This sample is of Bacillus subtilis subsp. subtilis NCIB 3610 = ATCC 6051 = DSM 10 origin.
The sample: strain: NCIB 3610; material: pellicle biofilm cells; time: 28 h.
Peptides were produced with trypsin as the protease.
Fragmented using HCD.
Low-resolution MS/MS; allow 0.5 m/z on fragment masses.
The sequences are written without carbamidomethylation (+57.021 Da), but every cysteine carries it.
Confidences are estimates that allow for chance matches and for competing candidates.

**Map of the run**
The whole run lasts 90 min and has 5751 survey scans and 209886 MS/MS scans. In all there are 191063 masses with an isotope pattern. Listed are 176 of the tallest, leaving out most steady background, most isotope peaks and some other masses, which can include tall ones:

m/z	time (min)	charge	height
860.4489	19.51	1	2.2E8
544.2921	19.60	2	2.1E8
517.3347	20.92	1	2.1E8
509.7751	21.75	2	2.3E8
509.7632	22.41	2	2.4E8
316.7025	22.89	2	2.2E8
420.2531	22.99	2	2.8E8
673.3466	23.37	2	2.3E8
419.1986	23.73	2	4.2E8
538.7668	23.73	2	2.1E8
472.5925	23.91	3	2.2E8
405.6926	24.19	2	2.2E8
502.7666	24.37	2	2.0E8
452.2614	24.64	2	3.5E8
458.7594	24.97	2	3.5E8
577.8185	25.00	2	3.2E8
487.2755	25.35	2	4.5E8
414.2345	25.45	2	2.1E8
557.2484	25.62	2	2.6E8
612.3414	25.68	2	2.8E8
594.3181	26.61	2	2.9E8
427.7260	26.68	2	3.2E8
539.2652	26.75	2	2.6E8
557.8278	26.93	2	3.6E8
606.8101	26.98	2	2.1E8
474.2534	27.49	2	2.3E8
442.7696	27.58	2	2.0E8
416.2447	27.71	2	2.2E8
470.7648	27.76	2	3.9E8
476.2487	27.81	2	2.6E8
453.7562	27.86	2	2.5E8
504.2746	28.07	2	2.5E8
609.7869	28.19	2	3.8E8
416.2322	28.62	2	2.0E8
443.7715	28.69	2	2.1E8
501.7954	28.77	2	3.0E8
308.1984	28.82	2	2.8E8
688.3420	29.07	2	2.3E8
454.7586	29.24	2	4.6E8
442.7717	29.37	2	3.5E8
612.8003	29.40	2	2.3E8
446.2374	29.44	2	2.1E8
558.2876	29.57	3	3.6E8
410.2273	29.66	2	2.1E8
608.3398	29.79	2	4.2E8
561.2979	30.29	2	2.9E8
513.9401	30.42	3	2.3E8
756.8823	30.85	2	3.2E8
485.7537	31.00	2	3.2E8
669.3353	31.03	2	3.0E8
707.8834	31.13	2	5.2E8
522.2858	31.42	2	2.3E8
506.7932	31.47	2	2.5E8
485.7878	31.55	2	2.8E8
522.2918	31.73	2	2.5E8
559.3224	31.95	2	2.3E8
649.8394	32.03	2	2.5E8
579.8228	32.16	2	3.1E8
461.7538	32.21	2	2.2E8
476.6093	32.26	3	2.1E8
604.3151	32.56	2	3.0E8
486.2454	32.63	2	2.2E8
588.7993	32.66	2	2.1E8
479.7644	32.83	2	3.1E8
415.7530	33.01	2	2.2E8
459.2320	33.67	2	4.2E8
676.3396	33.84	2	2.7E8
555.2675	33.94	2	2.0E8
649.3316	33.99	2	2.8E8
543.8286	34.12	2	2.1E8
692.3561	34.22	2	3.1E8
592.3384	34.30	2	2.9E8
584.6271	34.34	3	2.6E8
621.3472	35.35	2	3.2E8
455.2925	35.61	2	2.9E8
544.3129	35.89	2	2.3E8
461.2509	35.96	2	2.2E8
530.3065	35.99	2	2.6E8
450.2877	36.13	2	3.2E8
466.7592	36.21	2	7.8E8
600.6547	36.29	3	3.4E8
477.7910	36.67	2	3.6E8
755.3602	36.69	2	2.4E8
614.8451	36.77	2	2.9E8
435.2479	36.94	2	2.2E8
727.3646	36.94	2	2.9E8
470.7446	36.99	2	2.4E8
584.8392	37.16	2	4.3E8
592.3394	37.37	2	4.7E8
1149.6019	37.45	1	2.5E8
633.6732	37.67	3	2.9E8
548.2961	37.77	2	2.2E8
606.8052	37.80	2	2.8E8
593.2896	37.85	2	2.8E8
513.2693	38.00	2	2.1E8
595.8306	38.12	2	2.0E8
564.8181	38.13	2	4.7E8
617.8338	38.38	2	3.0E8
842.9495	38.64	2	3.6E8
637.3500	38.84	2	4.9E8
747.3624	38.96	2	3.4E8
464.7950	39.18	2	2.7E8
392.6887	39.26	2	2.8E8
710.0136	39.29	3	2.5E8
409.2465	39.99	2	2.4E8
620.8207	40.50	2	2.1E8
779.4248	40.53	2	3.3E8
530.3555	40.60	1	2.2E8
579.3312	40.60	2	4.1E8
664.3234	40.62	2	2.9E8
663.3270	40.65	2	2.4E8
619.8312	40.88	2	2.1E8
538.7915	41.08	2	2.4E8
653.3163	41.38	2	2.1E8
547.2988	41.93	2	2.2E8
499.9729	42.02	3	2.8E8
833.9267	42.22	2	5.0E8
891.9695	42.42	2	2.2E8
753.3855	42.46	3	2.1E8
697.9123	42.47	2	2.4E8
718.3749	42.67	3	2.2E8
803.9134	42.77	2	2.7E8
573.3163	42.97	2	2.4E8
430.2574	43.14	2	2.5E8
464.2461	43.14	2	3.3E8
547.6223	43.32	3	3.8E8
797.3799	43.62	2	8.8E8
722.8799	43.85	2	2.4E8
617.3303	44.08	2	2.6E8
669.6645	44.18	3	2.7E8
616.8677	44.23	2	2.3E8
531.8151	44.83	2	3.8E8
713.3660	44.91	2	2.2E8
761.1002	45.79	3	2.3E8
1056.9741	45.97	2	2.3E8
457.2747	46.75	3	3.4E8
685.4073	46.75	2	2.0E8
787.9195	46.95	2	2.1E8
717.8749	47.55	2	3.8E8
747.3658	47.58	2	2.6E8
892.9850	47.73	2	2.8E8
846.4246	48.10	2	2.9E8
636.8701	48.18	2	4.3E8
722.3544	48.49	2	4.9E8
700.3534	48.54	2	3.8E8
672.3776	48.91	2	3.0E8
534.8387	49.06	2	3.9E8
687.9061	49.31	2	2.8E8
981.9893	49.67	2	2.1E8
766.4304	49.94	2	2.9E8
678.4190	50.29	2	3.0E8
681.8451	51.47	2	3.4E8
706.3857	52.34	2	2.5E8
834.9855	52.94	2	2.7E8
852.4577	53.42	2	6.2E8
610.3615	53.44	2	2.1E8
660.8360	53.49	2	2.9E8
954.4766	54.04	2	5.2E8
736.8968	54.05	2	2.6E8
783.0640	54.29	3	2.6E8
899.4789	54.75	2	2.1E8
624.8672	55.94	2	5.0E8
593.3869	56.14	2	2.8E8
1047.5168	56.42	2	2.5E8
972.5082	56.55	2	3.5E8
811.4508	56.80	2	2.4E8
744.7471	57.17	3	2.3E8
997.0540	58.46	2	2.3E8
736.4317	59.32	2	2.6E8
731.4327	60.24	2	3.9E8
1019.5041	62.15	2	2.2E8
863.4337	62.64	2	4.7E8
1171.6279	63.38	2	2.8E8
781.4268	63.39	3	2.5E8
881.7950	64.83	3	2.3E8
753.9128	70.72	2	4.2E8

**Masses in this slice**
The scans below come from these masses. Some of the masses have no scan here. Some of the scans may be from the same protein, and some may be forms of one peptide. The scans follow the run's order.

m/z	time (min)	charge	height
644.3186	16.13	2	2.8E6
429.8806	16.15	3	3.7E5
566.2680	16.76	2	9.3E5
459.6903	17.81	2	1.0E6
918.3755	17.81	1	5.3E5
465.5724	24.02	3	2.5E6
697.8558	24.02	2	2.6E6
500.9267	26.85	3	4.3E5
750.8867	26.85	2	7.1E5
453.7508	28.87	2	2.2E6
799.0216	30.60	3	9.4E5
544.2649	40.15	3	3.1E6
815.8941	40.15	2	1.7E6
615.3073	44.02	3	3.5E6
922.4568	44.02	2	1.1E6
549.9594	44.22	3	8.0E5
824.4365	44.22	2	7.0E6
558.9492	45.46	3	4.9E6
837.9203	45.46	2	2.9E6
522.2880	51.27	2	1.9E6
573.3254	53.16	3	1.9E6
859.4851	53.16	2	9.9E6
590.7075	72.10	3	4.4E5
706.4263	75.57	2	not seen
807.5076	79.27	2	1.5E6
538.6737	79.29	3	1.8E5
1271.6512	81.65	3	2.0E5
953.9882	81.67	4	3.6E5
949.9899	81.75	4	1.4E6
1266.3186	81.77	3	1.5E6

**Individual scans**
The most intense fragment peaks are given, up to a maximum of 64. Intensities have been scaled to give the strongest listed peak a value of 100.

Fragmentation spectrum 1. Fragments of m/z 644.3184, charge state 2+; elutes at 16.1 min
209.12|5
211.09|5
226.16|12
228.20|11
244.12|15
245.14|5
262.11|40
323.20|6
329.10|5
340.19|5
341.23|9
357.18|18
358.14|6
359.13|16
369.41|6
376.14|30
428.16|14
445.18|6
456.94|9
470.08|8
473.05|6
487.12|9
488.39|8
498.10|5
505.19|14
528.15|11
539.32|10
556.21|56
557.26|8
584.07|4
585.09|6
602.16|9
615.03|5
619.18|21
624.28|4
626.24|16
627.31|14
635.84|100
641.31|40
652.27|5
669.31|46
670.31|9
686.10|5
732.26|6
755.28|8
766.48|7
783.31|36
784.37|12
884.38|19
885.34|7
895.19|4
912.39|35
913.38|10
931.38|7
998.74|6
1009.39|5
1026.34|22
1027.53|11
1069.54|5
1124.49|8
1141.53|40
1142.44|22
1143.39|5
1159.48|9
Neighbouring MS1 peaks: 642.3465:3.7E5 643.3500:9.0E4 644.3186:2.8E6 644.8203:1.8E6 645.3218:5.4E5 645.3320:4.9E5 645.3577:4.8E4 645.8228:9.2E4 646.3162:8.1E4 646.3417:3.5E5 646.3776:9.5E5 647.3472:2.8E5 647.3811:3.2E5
Explained peaks: 262.11 -> y2 +DK | 376.14 -> y3 +N | 505.19 -> y4 +E | 619.18 -> y5 +N | 732.26 -> y6 +I | 931.38 -> y8 +AQ | 228.20 -> b2 +RA | 357.18 -> b3 +E | 428.16 -> b4 +A | 556.21 -> b5 +Q | 669.31 -> b6 +I | 783.31 -> b7 +N | 912.39 -> b8 +E | 1026.34 -> b9 +N | 1141.53 -> b10 +D | 244.12 -> y2-H2O | 359.13 -> y3-NH3 | 487.12 -> y4-H2O | 602.16 -> y5-NH3 | 211.09 -> b2-NH3 | 340.19 -> b3-NH3 | 652.27 -> b6-NH3 | 766.48 -> b7-NH3 | 1009.39 -> b9-NH3 | 1124.49 -> b10-NH3 | 329.10 -> a3 | 641.31 -> a6 | 884.38 -> a8 | 557.26 -> b5 isotope | 670.31 -> b6 isotope | 784.37 -> b7 isotope | 1027.53 -> b9 isotope | 1142.44 -> b10 isotope
Peptide call: RAEAQINENDK - very strong

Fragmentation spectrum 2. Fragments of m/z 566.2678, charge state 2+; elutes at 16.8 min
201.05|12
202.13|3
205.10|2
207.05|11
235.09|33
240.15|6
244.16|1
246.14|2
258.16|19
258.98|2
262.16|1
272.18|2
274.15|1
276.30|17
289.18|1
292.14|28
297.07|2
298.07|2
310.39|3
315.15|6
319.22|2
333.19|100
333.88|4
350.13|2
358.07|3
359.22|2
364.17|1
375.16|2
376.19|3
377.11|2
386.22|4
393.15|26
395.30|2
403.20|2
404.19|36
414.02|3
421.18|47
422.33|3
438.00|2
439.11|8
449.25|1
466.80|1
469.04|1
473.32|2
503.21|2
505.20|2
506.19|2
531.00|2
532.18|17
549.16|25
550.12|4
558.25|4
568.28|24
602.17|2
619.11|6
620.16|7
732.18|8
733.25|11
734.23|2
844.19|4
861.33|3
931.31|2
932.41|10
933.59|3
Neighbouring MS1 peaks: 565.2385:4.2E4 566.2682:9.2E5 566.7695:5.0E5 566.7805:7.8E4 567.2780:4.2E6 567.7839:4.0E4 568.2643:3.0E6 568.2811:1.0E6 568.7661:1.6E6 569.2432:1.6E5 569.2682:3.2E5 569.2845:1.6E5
Relative to scan 1, the neutral mass is about 156.10 Da lighter. The peaks in common include scan 1's y3, y4, y5, y6 and y8. Shifted by that mass: that scan's b3 to 201.05 (b2 here), b4 to 272.18 (b3 here).
Explained peaks: 376.19 -> y3 +NDK | 505.20 -> y4 +E | 619.11 -> y5 +N | 732.18 -> y6 +I | 931.31 -> y8 +AQ | 201.05 -> b2 +AE | 272.18 -> b3 +A
Peptide call: AEAQINENDK - strong

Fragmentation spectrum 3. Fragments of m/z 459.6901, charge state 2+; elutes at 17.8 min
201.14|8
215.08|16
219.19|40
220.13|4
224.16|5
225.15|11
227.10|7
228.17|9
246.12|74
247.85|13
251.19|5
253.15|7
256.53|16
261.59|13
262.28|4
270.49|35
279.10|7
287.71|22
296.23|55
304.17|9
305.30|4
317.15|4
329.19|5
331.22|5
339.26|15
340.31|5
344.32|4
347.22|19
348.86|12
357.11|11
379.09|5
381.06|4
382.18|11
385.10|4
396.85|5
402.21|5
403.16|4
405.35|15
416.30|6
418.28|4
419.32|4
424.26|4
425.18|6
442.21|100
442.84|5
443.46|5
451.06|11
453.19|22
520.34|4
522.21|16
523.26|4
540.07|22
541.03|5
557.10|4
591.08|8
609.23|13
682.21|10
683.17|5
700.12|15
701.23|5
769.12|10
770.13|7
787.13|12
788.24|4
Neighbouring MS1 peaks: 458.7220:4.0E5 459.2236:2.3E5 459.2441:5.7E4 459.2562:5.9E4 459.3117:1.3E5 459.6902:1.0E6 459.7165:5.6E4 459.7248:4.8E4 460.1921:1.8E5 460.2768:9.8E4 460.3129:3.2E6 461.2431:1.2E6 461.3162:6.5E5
Explained peaks: 219.19 -> y2 +SL | 379.09 -> y3 +C | 225.15 -> b2 +HS | 339.26 -> b3 +N | 453.19 -> b4 +N | 540.07 -> b5 +S | 270.49 -> b5++ | 700.12 -> b6 +C | 787.13 -> b7 +S | 201.14 -> y2-H2O | 522.21 -> b5-H2O | 682.21 -> b6-H2O | 769.12 -> b7-H2O | 541.03 -> b5 isotope | 701.23 -> b6 isotope | 788.24 -> b7 isotope
Peptide call: HSNNSCSL - very strong

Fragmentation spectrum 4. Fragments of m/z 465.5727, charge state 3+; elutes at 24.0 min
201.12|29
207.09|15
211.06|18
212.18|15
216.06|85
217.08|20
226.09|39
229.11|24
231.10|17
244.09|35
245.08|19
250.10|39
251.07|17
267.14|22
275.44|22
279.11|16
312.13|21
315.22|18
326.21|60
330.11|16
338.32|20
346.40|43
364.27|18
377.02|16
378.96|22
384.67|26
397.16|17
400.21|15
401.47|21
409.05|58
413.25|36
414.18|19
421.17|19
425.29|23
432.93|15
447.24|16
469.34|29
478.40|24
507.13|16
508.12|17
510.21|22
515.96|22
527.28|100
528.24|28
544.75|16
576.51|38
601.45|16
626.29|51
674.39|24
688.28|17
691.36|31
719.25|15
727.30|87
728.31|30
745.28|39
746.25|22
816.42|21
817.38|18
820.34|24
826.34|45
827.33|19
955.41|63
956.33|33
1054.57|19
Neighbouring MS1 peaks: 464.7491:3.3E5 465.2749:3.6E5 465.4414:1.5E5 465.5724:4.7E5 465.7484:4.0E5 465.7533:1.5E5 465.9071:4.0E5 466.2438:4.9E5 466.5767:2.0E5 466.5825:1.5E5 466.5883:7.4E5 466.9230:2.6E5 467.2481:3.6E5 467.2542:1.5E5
Explained peaks: 312.13 -> y2 +HR | 413.25 -> y3 +T | 207.09 -> y3++ | 527.28 -> y4 +N | 626.29 -> y5 +V | 727.30 -> y6 +T | 364.27 -> y6++ | 826.34 -> y7 +V | 955.41 -> y8 +E | 478.40 -> y8++ | 1054.57 -> y9 +V | 576.51 -> y10++ +P | 244.09 -> b2 +NE | 510.21 -> y4-NH3 | 216.06 -> a2 | 528.24 -> y4 isotope | 728.31 -> y6 isotope | 827.33 -> y7 isotope | 956.33 -> y8 isotope
Peptide call: NEPVEVTVNTHR - very strong

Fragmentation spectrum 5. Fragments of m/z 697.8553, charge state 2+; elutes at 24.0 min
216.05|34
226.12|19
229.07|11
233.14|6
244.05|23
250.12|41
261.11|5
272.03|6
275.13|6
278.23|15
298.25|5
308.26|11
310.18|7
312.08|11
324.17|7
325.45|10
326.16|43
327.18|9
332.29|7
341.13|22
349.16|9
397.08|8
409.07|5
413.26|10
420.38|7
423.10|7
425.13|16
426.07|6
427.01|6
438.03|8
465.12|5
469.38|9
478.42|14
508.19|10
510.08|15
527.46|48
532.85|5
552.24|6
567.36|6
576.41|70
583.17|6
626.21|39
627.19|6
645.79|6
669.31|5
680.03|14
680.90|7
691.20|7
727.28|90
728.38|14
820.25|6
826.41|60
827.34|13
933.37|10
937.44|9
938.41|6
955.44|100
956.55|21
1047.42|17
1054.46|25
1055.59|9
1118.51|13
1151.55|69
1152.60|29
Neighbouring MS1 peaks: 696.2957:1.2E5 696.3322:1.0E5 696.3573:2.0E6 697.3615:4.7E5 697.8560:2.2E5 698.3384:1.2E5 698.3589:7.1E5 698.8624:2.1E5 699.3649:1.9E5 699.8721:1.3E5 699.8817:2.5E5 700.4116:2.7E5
The same neutral mass as scan 4, at another charge and at about the same time. Recurring here: scan 4's y3, y5, y6, y7, y8, y8++, y9 and y10++.
Explained peaks: 312.08 -> y2 +HR | 413.26 -> y3 +T | 626.21 -> y5 +VN | 727.28 -> y6 +T | 826.41 -> y7 +V | 955.44 -> y8 +E | 478.42 -> y8++ | 1054.46 -> y9 +V | 1151.55 -> y10 +P | 576.41 -> y10++ | 244.05 -> b2 +NE | 341.13 -> b3 +P | 937.44 -> y8-H2O | 469.38 -> y8-H2O++ | 226.12 -> b2-H2O | 324.17 -> b3-NH3 | 423.10 -> b4-NH3 | 552.24 -> b5-NH3 | 216.05 -> a2 | 627.19 -> y5 isotope | 728.38 -> y6 isotope | 827.34 -> y7 isotope | 956.55 -> y8 isotope | 1055.59 -> y9 isotope | 1152.60 -> y10 isotope
Peptide call: NEPVEVTVNTHR - very strong

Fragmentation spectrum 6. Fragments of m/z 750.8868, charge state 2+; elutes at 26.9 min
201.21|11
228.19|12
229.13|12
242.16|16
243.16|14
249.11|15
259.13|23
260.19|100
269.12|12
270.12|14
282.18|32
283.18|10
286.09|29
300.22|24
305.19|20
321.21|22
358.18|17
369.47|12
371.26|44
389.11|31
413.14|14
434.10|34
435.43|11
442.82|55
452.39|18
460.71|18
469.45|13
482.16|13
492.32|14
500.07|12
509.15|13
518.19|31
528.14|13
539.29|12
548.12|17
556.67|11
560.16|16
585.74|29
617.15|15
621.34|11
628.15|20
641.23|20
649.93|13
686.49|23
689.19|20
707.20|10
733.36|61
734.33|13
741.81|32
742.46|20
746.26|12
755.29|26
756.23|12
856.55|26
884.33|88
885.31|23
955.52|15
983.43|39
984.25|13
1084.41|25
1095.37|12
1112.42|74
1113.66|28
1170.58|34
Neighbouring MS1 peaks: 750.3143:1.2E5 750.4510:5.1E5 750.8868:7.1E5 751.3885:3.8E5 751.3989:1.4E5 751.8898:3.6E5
Explained peaks: 260.19 -> y2 +LK | 389.11 -> y3 +E | 518.19 -> y4 +E | 617.15 -> y5 +V | 746.26 -> y6 +E | 686.49 -> y11++ | 286.09 -> b2 +ER | 528.14 -> b4 +QN | 641.23 -> b5 +L | 755.29 -> b6 +N | 884.33 -> b7 +E | 442.82 -> b7++ | 983.43 -> b8 +V | 492.32 -> b8++ | 1112.42 -> b9 +E | 242.16 -> y2-H2O | 269.12 -> b2-NH3 | 1095.37 -> b9-NH3 | 1084.41 -> a9 | 741.81 -> prec-H2O++ | 756.23 -> b6 isotope | 885.31 -> b7 isotope | 984.25 -> b8 isotope
Peptide call: ERQNLNEVEELK - very strong

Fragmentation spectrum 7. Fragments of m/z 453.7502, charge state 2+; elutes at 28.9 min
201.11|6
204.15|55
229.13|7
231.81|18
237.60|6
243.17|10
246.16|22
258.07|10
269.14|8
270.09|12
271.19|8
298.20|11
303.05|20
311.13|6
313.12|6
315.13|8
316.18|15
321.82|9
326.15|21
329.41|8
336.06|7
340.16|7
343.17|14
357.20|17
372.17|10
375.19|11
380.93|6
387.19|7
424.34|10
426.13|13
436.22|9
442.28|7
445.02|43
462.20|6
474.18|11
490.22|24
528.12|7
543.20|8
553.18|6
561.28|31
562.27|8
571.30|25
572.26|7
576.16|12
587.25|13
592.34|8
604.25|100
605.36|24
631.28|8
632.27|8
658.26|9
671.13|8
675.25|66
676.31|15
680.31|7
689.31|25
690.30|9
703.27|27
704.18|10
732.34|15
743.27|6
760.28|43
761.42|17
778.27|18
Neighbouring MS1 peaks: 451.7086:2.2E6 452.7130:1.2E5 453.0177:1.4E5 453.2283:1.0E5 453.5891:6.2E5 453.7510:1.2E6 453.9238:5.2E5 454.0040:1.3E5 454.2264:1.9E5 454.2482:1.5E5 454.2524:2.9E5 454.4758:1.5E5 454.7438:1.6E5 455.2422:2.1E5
Explained peaks: 204.15 -> y2 +GK | 343.17 -> b2 +RW | 490.22 -> b3 +F | 604.25 -> b4 +N | 703.27 -> b5 +V | 760.28 -> b6 +G | 326.15 -> b2-NH3 | 587.25 -> b4-NH3 | 743.27 -> b6-NH3 | 315.13 -> a2 | 462.20 -> a3 | 732.34 -> a6 or y6-H2O | 445.02 -> prec-H2O++ | 605.36 -> b4 isotope | 704.18 -> b5 isotope | 761.42 -> b6 isotope
Peptide call: RWFNVGK - strong

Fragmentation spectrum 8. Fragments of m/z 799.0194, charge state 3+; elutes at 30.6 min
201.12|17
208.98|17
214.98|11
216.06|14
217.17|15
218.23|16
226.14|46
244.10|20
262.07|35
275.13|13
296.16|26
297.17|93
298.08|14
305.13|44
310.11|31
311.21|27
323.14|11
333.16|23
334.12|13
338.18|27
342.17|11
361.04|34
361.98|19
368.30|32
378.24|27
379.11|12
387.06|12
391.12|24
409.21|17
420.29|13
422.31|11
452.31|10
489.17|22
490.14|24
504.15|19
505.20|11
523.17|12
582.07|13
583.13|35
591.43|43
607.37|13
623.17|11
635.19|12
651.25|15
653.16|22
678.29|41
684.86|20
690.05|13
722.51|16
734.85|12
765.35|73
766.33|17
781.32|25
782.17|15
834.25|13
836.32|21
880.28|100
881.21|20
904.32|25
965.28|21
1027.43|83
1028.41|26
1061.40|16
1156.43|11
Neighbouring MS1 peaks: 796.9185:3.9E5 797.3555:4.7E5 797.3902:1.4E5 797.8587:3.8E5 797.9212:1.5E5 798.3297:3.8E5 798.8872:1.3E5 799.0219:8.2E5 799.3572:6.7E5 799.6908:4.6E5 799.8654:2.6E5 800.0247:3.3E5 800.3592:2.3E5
Explained peaks: 262.07 -> y2 +SR | 391.12 -> y3 +E | 504.15 -> y4 +I | 591.43 -> y5 +S | 678.29 -> y6 +S | 765.35 -> y7 +S | 880.28 -> y8 +D | 1027.43 -> y9 +F | 1156.43 -> y10 +E | 201.12 -> b2 +VT | 651.25 -> b6 | 836.32 -> b8 +AN | 684.86 -> b12++ | 244.10 -> y2-H2O | 296.16 -> b3-H2O or y5++ | 766.33 -> y7 isotope | 881.21 -> y8 isotope | 1028.41 -> y9 isotope
Peptide call: VTIAEHANECNEFDSSSIESR - very strong

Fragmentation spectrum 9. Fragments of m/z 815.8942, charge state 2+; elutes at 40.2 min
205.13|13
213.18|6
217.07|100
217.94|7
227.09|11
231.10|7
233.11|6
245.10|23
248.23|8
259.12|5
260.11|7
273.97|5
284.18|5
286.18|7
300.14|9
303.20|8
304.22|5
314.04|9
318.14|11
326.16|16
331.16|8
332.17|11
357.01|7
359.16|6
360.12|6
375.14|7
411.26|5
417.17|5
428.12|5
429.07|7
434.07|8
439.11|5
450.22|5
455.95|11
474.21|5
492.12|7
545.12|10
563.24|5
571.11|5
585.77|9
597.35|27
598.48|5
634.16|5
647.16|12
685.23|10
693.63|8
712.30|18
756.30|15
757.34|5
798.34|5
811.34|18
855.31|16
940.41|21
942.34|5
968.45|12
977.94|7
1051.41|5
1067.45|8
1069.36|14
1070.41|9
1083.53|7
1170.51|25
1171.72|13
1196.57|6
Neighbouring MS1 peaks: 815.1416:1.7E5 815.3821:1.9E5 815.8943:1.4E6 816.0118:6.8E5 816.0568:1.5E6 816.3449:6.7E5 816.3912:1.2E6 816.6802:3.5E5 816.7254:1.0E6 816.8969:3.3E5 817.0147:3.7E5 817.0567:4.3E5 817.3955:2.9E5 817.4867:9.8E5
Explained peaks: 303.20 -> y2 +KR | 450.22 -> y3 +F | 597.35 -> y4 +F | 712.30 -> y5 +D | 811.34 -> y6 +V | 940.41 -> y7 +E | 1069.36 -> y8 +E | 1170.51 -> y9 +T | 585.77 -> y9++ | 245.10 -> b2 +MI | 332.17 -> b3 +S | 286.18 -> y2-NH3 | 1051.41 -> y8-H2O | 227.09 -> b2-H2O | 314.04 -> b3-H2O | 545.12 -> b5-NH3 | 217.07 -> a2 | 598.48 -> y4 isotope | 1070.41 -> y8 isotope
Peptide call: MISETEEVDFFKR - very strong

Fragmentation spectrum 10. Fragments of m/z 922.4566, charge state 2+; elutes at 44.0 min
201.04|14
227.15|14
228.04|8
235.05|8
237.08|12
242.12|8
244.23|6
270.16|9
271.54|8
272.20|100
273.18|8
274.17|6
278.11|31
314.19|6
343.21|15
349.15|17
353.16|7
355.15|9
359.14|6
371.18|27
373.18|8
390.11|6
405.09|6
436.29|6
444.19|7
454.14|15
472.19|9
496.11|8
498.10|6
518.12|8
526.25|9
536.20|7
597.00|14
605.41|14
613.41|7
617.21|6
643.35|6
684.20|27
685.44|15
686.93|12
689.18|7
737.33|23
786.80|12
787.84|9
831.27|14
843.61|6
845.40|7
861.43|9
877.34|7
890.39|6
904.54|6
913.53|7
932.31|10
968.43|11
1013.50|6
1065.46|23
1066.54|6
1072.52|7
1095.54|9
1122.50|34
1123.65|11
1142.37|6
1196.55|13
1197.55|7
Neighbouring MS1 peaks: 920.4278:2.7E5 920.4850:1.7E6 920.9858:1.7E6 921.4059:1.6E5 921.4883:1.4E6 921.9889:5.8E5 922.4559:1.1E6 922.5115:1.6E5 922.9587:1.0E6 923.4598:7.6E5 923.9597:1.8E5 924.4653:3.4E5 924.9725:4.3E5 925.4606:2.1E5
Explained peaks: 278.11 -> y2 +MK | 349.15 -> y3 +A | 496.11 -> y4 +F | 684.20 -> y6 +ST | 831.27 -> y7 +F | 968.43 -> y8 +H | 1065.46 -> y9 +P | 1122.50 -> y10 +G | 605.41 -> y11++ +S | 686.93 -> y12++ +Y | 737.33 -> y13++ +T | 786.80 -> y14++ +V | 843.61 -> y15++ +L | 272.20 -> b3 +TGL | 371.18 -> b4 +V | 472.19 -> b5 +T | 1013.50 -> b10 | 353.16 -> b4-H2O | 454.14 -> b5-H2O | 617.21 -> b6-H2O | 244.23 -> a3 | 343.21 -> a4 | 444.19 -> a5 | 913.53 -> prec-H2O++ | 1066.54 -> y9 isotope | 1123.65 -> y10 isotope
Peptide call: TGLVTYSGPHFSTFAMK - very strong

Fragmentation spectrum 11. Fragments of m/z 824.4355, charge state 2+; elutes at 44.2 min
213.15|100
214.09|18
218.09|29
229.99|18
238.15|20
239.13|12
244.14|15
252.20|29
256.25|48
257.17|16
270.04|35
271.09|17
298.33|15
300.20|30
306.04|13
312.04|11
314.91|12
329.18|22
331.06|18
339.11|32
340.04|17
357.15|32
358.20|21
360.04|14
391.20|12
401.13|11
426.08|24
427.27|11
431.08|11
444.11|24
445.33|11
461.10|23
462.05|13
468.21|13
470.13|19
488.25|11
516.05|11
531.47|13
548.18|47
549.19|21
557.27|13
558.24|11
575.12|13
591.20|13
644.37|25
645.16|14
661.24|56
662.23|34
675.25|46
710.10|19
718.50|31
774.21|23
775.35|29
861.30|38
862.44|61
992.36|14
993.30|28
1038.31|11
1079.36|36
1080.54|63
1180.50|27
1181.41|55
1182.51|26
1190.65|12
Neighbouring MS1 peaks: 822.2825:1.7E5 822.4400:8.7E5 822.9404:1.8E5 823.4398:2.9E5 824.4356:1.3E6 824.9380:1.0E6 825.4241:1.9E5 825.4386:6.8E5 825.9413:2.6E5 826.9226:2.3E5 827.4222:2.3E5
Explained peaks: 218.09 -> y2 +AK | 461.10 -> y4 +NE | 548.18 -> y5 +S | 661.24 -> y6 +L | 774.21 -> y7 +I | 861.30 -> y8 +S | 992.36 -> y9 +M | 1079.36 -> y10 +S | 1180.50 -> y11 +T | 675.25 -> y13++ +PA | 718.50 -> y14++ +S | 213.15 -> b2 +IV | 300.20 -> b3 +S | 468.21 -> b5 +PA | 329.18 -> y3-H2O | 444.11 -> y4-NH3 | 549.19 -> y5 isotope
Peptide call: IVSPATSMSILSNEAK - very strong

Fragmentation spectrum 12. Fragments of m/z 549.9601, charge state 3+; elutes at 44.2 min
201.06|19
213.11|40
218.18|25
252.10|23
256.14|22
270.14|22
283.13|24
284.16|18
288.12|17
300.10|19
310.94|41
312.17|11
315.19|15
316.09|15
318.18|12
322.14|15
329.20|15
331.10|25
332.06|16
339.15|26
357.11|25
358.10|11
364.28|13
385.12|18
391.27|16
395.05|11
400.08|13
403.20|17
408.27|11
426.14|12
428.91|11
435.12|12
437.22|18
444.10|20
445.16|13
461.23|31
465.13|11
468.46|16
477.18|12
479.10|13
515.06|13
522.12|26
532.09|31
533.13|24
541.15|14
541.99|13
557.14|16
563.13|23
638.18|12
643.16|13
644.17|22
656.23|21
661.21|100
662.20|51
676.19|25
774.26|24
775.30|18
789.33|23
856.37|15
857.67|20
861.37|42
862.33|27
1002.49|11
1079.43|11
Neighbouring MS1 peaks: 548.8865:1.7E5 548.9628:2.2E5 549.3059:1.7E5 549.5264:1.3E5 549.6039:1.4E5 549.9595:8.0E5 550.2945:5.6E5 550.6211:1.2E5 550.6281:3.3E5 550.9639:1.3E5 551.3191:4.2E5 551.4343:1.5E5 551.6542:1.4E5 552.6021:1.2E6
Same neutral mass as scan 11, at another charge and at about the same time. Shared peaks include that scan's b2, b3, y2, y4, y6, y7, y8 and y10.
Explained peaks: 218.18 -> y2 +AK | 461.23 -> y4 +NE | 661.21 -> y6 +LS | 774.26 -> y7 +I | 861.37 -> y8 +S | 1079.43 -> y10 +SM | 213.11 -> b2 +IV | 300.10 -> b3 +S | 656.23 -> b7 | 201.06 -> y2-NH3 | 444.10 -> y4-NH3 | 638.18 -> b7-H2O | 662.20 -> y6 isotope | 862.33 -> y8 isotope
Peptide call: IVSPATSMSILSNEAK - very strong

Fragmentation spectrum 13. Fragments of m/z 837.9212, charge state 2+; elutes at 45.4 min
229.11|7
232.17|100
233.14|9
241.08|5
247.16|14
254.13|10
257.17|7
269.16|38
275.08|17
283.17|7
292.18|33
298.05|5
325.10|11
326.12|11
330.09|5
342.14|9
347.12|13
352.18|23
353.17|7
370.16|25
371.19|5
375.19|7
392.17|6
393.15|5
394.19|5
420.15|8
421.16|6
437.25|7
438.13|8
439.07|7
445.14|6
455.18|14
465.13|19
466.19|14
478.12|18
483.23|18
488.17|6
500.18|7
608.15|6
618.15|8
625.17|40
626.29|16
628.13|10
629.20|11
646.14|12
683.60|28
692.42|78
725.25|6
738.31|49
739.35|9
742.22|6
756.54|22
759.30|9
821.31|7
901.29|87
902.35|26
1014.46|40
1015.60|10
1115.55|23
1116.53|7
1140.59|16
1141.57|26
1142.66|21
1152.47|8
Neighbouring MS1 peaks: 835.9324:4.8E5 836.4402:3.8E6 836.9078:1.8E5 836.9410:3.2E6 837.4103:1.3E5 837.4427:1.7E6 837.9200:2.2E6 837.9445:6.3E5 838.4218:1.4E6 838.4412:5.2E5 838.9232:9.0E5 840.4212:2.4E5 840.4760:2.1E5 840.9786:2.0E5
Explained peaks: 232.17 -> y2 +GR | 347.12 -> y3 +D | 478.12 -> y4 +M | 625.17 -> y5 +F | 738.31 -> y6 +L | 901.29 -> y7 +Y | 1014.46 -> y8 +L | 1115.55 -> y9 +T | 692.42 -> y12++ +PGN | 292.18 -> b2 +YK | 330.09 -> y3-NH3 | 608.15 -> y5-NH3 | 275.08 -> b2-NH3 | 756.54 -> y13++ or b7-H2O | 626.29 -> y5 isotope | 739.35 -> y6 isotope | 902.35 -> y7 isotope | 1015.60 -> y8 isotope | 1116.53 -> y9 isotope
Peptide call: YKPGNTLYLFMDGR - very strong

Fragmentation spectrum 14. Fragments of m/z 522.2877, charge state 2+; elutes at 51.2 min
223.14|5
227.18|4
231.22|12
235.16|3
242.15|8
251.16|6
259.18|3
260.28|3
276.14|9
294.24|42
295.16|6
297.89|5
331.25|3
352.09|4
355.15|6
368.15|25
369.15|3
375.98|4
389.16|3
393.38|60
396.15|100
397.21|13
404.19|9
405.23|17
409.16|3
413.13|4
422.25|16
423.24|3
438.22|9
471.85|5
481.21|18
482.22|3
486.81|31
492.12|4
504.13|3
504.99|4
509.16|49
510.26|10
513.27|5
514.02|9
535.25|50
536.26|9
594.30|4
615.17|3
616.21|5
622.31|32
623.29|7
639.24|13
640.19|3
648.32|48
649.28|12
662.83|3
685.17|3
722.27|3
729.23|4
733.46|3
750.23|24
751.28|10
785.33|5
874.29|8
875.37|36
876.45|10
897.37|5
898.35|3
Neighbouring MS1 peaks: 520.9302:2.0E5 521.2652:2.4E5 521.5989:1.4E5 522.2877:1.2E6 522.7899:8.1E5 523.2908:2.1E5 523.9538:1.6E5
Explained peaks: 294.24 -> y2 +FK | 422.25 -> y3 +Q | 535.25 -> y4 +L | 648.32 -> y5 +L | 785.33 -> y6 +H | 393.38 -> y6++ | 259.18 -> b2 +(pyro)-QF | 396.15 -> b3 +H | 509.16 -> b4 +L | 622.31 -> b5 +L | 750.23 -> b6 +Q | 897.37 -> b7 +F | 276.14 -> y2-H2O | 404.19 -> y3-H2O | 405.23 -> y3-NH3 | 242.15 -> b2-NH3 | 492.12 -> b4-NH3 | 231.22 -> a2 | 368.15 -> a3 | 481.21 -> a4 | 594.30 -> a5 | 513.27 -> prec-H2O++ | 397.21 -> b3 isotope | 423.24 -> y3 isotope | 510.26 -> b4 isotope | 536.26 -> y4 isotope | 623.29 -> b5 isotope | 649.28 -> y5 isotope | 751.28 -> b6 isotope | 898.35 -> b7 isotope
Peptide call: (pyro)-QFHLLQFK - very strong

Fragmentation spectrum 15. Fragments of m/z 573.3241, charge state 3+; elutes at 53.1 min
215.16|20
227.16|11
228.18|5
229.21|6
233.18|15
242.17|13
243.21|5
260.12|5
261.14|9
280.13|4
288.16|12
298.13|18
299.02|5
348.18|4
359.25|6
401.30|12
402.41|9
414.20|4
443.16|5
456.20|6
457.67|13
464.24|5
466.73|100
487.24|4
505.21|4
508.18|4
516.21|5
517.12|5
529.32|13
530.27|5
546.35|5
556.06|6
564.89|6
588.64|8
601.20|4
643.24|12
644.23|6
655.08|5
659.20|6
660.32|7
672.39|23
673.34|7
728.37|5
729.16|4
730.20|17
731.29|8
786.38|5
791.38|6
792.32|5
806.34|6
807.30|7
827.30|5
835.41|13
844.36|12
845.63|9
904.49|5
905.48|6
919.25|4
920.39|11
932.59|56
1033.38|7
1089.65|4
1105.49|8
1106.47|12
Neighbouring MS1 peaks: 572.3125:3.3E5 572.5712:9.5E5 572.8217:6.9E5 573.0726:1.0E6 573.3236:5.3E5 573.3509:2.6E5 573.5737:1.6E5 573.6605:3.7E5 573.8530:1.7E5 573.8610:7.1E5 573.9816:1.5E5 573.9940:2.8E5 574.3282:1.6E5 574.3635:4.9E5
Explained peaks: 288.16 -> y2 +LR | 401.30 -> y3 +L | 529.32 -> y4 +Q | 643.24 -> y5 +N | 844.36 -> y7 +NS | 1105.49 -> y10 +GGF | 660.32 -> y12++ +TL | 298.13 -> b3 +AIL | 280.13 -> b3-H2O | 530.27 -> y4 isotope | 644.23 -> y5 isotope
Peptide call: AILTTLGGFNSNQLLR - very strong

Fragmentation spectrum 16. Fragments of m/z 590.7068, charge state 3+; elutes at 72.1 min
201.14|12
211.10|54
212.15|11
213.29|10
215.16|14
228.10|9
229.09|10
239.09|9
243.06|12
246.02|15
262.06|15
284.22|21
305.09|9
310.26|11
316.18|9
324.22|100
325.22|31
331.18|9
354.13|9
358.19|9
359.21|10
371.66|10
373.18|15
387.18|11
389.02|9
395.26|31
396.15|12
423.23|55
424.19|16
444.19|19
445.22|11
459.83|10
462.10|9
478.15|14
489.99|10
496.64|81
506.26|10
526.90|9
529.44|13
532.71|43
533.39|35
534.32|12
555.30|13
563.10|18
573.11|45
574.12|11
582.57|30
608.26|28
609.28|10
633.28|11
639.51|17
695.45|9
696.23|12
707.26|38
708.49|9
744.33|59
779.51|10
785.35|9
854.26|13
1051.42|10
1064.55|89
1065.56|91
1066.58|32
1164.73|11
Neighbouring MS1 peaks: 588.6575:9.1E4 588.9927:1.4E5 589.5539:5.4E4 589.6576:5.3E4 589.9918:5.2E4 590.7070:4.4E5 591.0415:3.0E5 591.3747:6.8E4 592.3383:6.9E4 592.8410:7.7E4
Explained peaks: 608.26 -> y5 | 707.26 -> y6 +V | 854.26 -> y7 +F | 1064.55 -> y9 +PL | 582.57 -> y10++ +V | 695.45 -> y12++ +LL | 744.33 -> y13++ +P | 496.64 -> y13+++ | 529.44 -> y14+++ +V | 284.22 -> b3 +AIV | 573.11 -> b11-H2O++ | 532.71 -> y9++ or b10++ | 609.28 -> y5 isotope
Peptide call: AIVPLLVPLFVSAFKR - strong

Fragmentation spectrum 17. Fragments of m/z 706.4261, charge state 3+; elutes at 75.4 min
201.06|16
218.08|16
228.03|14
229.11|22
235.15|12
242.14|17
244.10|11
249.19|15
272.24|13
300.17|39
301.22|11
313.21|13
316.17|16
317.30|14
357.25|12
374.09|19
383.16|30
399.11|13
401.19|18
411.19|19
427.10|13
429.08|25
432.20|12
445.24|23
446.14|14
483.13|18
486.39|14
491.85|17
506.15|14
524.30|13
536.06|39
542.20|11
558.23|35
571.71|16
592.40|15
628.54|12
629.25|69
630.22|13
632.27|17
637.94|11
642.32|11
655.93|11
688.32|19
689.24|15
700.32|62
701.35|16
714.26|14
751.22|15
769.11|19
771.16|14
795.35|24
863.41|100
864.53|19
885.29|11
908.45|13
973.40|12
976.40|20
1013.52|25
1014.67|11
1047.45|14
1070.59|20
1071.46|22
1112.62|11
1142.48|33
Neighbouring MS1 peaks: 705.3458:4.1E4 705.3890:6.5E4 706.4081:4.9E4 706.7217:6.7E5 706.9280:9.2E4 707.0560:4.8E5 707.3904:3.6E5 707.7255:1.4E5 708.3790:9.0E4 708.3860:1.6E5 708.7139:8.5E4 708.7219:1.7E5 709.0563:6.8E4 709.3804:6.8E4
Explained peaks: nothing assigned
Peptide call: not identified

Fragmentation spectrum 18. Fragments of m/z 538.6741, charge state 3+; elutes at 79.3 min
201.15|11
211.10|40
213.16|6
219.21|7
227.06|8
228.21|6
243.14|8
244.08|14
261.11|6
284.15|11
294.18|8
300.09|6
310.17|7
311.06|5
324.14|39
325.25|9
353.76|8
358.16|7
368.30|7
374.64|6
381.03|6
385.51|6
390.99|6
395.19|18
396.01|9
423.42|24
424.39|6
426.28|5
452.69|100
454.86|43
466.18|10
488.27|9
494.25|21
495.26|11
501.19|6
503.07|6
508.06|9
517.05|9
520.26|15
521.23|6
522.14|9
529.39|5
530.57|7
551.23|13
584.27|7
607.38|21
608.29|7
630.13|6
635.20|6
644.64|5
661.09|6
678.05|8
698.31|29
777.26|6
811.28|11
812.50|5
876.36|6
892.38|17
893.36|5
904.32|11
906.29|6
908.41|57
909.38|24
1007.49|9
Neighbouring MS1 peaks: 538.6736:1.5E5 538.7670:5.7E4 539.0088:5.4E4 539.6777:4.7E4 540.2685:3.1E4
Compared with scan 16, the neutral mass is about 156.10 Da lighter. Shared peaks include scan 16's b3. Shifted by that mass: that scan's y6 to 551.23 (y5 here), y7 to 698.31 (y6 here), y9 to 908.41 (y8 here).
Explained peaks: 294.18 -> y2 +FK | 551.23 -> y5 +VSA | 698.31 -> y6 +F | 811.28 -> y7 +L | 908.41 -> y8 +P | 454.86 -> y8++ | 1007.49 -> y9 +V | 284.15 -> b3 +AIV | 381.03 -> b4 +P | 494.25 -> b5 +L | 607.38 -> b6 +L | 353.76 -> b7++ +V | 909.38 -> y8 isotope
Peptide call: AIVPLLVPLFVSAFK - very strong

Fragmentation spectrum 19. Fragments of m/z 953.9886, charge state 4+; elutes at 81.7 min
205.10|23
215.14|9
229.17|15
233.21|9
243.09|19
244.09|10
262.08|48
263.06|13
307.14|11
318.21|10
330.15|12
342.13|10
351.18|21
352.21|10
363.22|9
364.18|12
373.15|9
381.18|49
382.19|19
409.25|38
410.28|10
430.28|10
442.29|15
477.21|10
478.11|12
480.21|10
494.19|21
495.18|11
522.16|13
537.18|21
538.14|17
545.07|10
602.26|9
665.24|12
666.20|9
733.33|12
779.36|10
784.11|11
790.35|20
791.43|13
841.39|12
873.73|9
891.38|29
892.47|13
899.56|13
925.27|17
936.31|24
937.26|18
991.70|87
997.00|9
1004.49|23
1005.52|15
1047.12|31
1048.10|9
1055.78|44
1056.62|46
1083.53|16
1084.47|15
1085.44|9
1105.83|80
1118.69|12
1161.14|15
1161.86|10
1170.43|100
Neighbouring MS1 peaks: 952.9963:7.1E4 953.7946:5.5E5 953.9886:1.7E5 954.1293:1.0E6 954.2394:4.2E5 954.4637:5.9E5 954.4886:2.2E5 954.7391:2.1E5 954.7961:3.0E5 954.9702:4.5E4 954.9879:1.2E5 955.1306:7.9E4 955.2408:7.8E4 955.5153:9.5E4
Explained peaks: 373.15 -> y3 +LLK | 545.07 -> y5 +GD | 602.26 -> y6 +G | 790.35 -> y8 +ST | 891.38 -> y9 +T | 1004.49 -> y10 +I | 478.11 -> b4 | 243.09 -> y2-NH3 | 892.47 -> y9 isotope | 1005.52 -> y10 isotope
Peptide call: DSQM(ox)EVNDLLQLVAHTISNQVTNEIITSTGGDLLK - strong

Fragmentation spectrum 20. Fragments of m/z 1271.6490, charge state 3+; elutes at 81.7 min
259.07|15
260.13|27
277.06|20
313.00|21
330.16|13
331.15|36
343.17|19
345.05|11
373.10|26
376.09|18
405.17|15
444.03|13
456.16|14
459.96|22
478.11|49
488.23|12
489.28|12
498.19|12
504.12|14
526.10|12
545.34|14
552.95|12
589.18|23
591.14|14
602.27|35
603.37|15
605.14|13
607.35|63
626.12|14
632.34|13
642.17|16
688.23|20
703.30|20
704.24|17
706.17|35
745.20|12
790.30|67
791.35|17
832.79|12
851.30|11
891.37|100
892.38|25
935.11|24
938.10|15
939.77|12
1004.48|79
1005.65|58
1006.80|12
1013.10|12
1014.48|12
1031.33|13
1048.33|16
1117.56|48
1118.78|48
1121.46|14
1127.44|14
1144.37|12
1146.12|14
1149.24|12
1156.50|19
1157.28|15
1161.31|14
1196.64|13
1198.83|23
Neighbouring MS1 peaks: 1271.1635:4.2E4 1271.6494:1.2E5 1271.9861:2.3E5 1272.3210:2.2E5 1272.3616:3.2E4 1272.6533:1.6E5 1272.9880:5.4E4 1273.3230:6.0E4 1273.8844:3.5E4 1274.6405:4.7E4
Same neutral mass as scan 19, at another charge and at about the same time. Recurring here: scan 19's b4, y3, y5, y6, y8, y9 and y10.
Explained peaks: 260.13 -> y2 +LK | 373.10 -> y3 +L | 488.23 -> y4 +D | 545.34 -> y5 +G | 602.27 -> y6 +G | 703.30 -> y7 +T | 790.30 -> y8 +S | 891.37 -> y9 +T | 1004.48 -> y10 +I | 1117.56 -> y11 +I | 1156.50 -> y22++ | 331.15 -> b3 +DSQ | 478.11 -> b4 +M(ox) | 706.17 -> b6 +EV | 1048.33 -> b9 +NDL | 1127.44 -> b20++ | 313.00 -> b3-H2O | 1031.33 -> b9-NH3 | 1144.37 -> b10-NH3 | 603.37 -> y6 isotope | 791.35 -> y8 isotope | 892.38 -> y9 isotope | 1005.65 -> y10 isotope
Peptide call: DSQM(ox)EVNDLLQLVAHTISNQVTNEIITSTGGDLLK - very strong

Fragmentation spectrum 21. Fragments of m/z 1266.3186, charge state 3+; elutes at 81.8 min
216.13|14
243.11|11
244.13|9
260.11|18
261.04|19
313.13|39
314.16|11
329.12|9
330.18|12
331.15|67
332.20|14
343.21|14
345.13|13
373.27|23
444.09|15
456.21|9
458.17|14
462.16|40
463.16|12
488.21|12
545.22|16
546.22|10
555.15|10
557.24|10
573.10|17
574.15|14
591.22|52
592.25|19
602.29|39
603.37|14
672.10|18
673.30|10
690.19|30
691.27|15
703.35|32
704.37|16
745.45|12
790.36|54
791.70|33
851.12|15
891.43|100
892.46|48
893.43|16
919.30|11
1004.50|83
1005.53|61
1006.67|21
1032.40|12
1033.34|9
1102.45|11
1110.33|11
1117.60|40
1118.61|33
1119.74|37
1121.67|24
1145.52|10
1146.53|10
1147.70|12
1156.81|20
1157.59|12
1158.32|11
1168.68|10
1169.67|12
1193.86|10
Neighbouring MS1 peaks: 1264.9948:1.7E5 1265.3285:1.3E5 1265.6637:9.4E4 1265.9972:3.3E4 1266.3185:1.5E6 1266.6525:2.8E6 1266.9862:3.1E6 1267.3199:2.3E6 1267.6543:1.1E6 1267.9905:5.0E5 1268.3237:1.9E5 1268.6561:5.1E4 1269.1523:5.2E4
Relative to scan 20, this peptide measures about 15.99 Da lighter. Shared peaks include scan 20's y5, y6, y7, y8, y9, y10, y11 and y22++. Shifted by that mass: that scan's b4 to 462.16, b6 to 690.19, b9 to 1032.40.
Explained peaks: 260.11 -> y2 +LK | 373.27 -> y3 +L | 488.21 -> y4 +D | 545.22 -> y5 +G | 602.29 -> y6 +G | 703.35 -> y7 +T | 790.36 -> y8 +S | 891.43 -> y9 +T | 1004.50 -> y10 +I | 1117.60 -> y11 +I | 1156.81 -> y22++ | 331.15 -> b3 +DSQ | 462.16 -> b4 +M | 591.22 -> b5 +E | 690.19 -> b6 +V | 919.30 -> b8 +ND | 1032.40 -> b9 +L | 1145.52 -> b10 +L | 1168.68 -> b21++ | 243.11 -> y2-NH3 | 1147.70 -> y22-H2O++ | 313.13 -> b3-H2O | 444.09 -> b4-H2O | 463.16 -> b4 isotope | 592.25 -> b5 isotope | 603.37 -> y6 isotope | 691.27 -> b6 isotope | 704.37 -> y7 isotope | 892.46 -> y9 isotope | 1005.53 -> y10 isotope | 1033.34 -> b9 isotope | 1118.61 -> y11 isotope
Peptide call: DSQMEVNDLLQLVAHTISNQVTNEIITSTGGDLLK - very strong

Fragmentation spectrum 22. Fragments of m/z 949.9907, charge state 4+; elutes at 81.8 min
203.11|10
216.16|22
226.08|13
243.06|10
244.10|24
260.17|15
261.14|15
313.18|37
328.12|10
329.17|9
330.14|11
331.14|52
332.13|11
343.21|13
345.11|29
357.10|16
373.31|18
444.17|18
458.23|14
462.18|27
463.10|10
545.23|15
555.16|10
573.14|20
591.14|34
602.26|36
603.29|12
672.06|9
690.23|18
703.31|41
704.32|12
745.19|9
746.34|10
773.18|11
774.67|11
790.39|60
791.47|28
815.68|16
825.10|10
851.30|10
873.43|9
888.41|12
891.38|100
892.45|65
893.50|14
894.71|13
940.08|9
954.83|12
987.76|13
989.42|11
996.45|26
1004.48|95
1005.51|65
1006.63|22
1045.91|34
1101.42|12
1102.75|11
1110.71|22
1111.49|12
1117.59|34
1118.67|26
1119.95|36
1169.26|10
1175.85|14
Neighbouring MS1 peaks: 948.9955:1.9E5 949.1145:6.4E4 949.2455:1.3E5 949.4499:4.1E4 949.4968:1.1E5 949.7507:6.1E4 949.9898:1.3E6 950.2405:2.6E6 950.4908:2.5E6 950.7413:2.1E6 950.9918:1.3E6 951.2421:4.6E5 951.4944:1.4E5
The same neutral mass as scan 21, at another charge and at about the same time. Recurring here: that scan's y3, y5, y6, y7, y8, y9, y10 and y11.
Explained peaks: 260.17 -> y2 +LK | 373.31 -> y3 +L | 545.23 -> y5 +GD | 602.26 -> y6 +G | 703.31 -> y7 +T | 790.39 -> y8 +S | 891.38 -> y9 +T | 1004.48 -> y10 +I | 1117.59 -> y11 +I | 203.11 -> b2 +DS | 331.14 -> b3 +Q | 462.18 -> b4 +M | 591.14 -> b5 +E | 690.23 -> b6 +V | 873.43 -> y9-H2O | 444.17 -> b4-H2O | 573.14 -> b5-H2O | 463.10 -> b4 isotope | 603.29 -> y6 isotope | 704.32 -> y7 isotope | 791.47 -> y8 isotope | 892.45 -> y9 isotope | 1005.51 -> y10 isotope | 1118.67 -> y11 isotope
Peptide call: DSQMEVNDLLQLVAHTISNQVTNEIITSTGGDLLK - strong

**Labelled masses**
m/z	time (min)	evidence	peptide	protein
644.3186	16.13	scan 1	RAEAQINENDK	ymcA
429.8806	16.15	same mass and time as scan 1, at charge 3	RAEAQINENDK	ymcA
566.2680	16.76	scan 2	AEAQINENDK	ymcA
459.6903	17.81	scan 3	HSNNSCSL	ymcA
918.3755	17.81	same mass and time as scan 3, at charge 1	HSNNSCSL	ymcA
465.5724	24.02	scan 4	NEPVEVTVNTHR	rimM
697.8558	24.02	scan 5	NEPVEVTVNTHR	rimM
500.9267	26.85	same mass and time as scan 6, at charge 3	ERQNLNEVEELK	rimM
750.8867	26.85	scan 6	ERQNLNEVEELK	rimM
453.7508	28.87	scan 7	RWFNVGK	rimM
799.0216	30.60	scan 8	VTIAEHANECNEFDSSSIESR	yocD
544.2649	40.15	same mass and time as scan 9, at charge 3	MISETEEVDFFKR	ymcA
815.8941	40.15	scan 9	MISETEEVDFFKR	ymcA
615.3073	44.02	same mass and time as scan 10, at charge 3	TGLVTYSGPHFSTFAMK	yocD
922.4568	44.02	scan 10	TGLVTYSGPHFSTFAMK	yocD
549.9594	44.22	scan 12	IVSPATSMSILSNEAK	yocD
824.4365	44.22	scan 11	IVSPATSMSILSNEAK	yocD
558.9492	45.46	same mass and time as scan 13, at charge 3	YKPGNTLYLFMDGR	rimM
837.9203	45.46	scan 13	YKPGNTLYLFMDGR	rimM
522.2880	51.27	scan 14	(pyro)-QFHLLQFK	rimM
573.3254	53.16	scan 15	AILTTLGGFNSNQLLR	yocD
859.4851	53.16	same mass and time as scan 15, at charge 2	AILTTLGGFNSNQLLR	yocD
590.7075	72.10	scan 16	AIVPLLVPLFVSAFKR	ecfT
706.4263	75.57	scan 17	not assigned	-
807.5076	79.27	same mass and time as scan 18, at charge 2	AIVPLLVPLFVSAFK	ecfT
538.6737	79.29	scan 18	AIVPLLVPLFVSAFK	ecfT
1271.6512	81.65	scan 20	DSQM(ox)EVNDLLQLVAHTISNQVTNEIITSTGGDLLK	ymcA
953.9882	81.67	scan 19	DSQM(ox)EVNDLLQLVAHTISNQVTNEIITSTGGDLLK	ymcA
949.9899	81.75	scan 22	DSQMEVNDLLQLVAHTISNQVTNEIITSTGGDLLK	ymcA
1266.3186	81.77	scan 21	DSQMEVNDLLQLVAHTISNQVTNEIITSTGGDLLK	ymcA

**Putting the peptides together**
- Scans 1, 2, 3, 9, 19, 20, 21 and 22: 5 peptides of Uncharacterized protein YmcA (ymcA, O31779). These scans cover residues 19-41, 93-127 and 136-143 of its 143 residues.
- Scans 4, 5, 6, 7, 13 and 14: 5 peptides of Ribosome maturation factor RimM (rimM, O31740). These scans cover residues 4-10, 34-59 and 63-82 of its 174 residues.
- Scans 8, 10, 11, 12 and 15: 4 peptides of Putative carboxypeptidase YocD (yocD, O35046). These scans cover residues 14-29, 43-63, 78-93 and 124-140 of its 325 residues.
- Scans 16 and 18: 2 peptides of Energy-coupling factor transporter transmembrane protein EcfT (ecfT, P70972). These scans cover residues 200-215 of its 265 residues.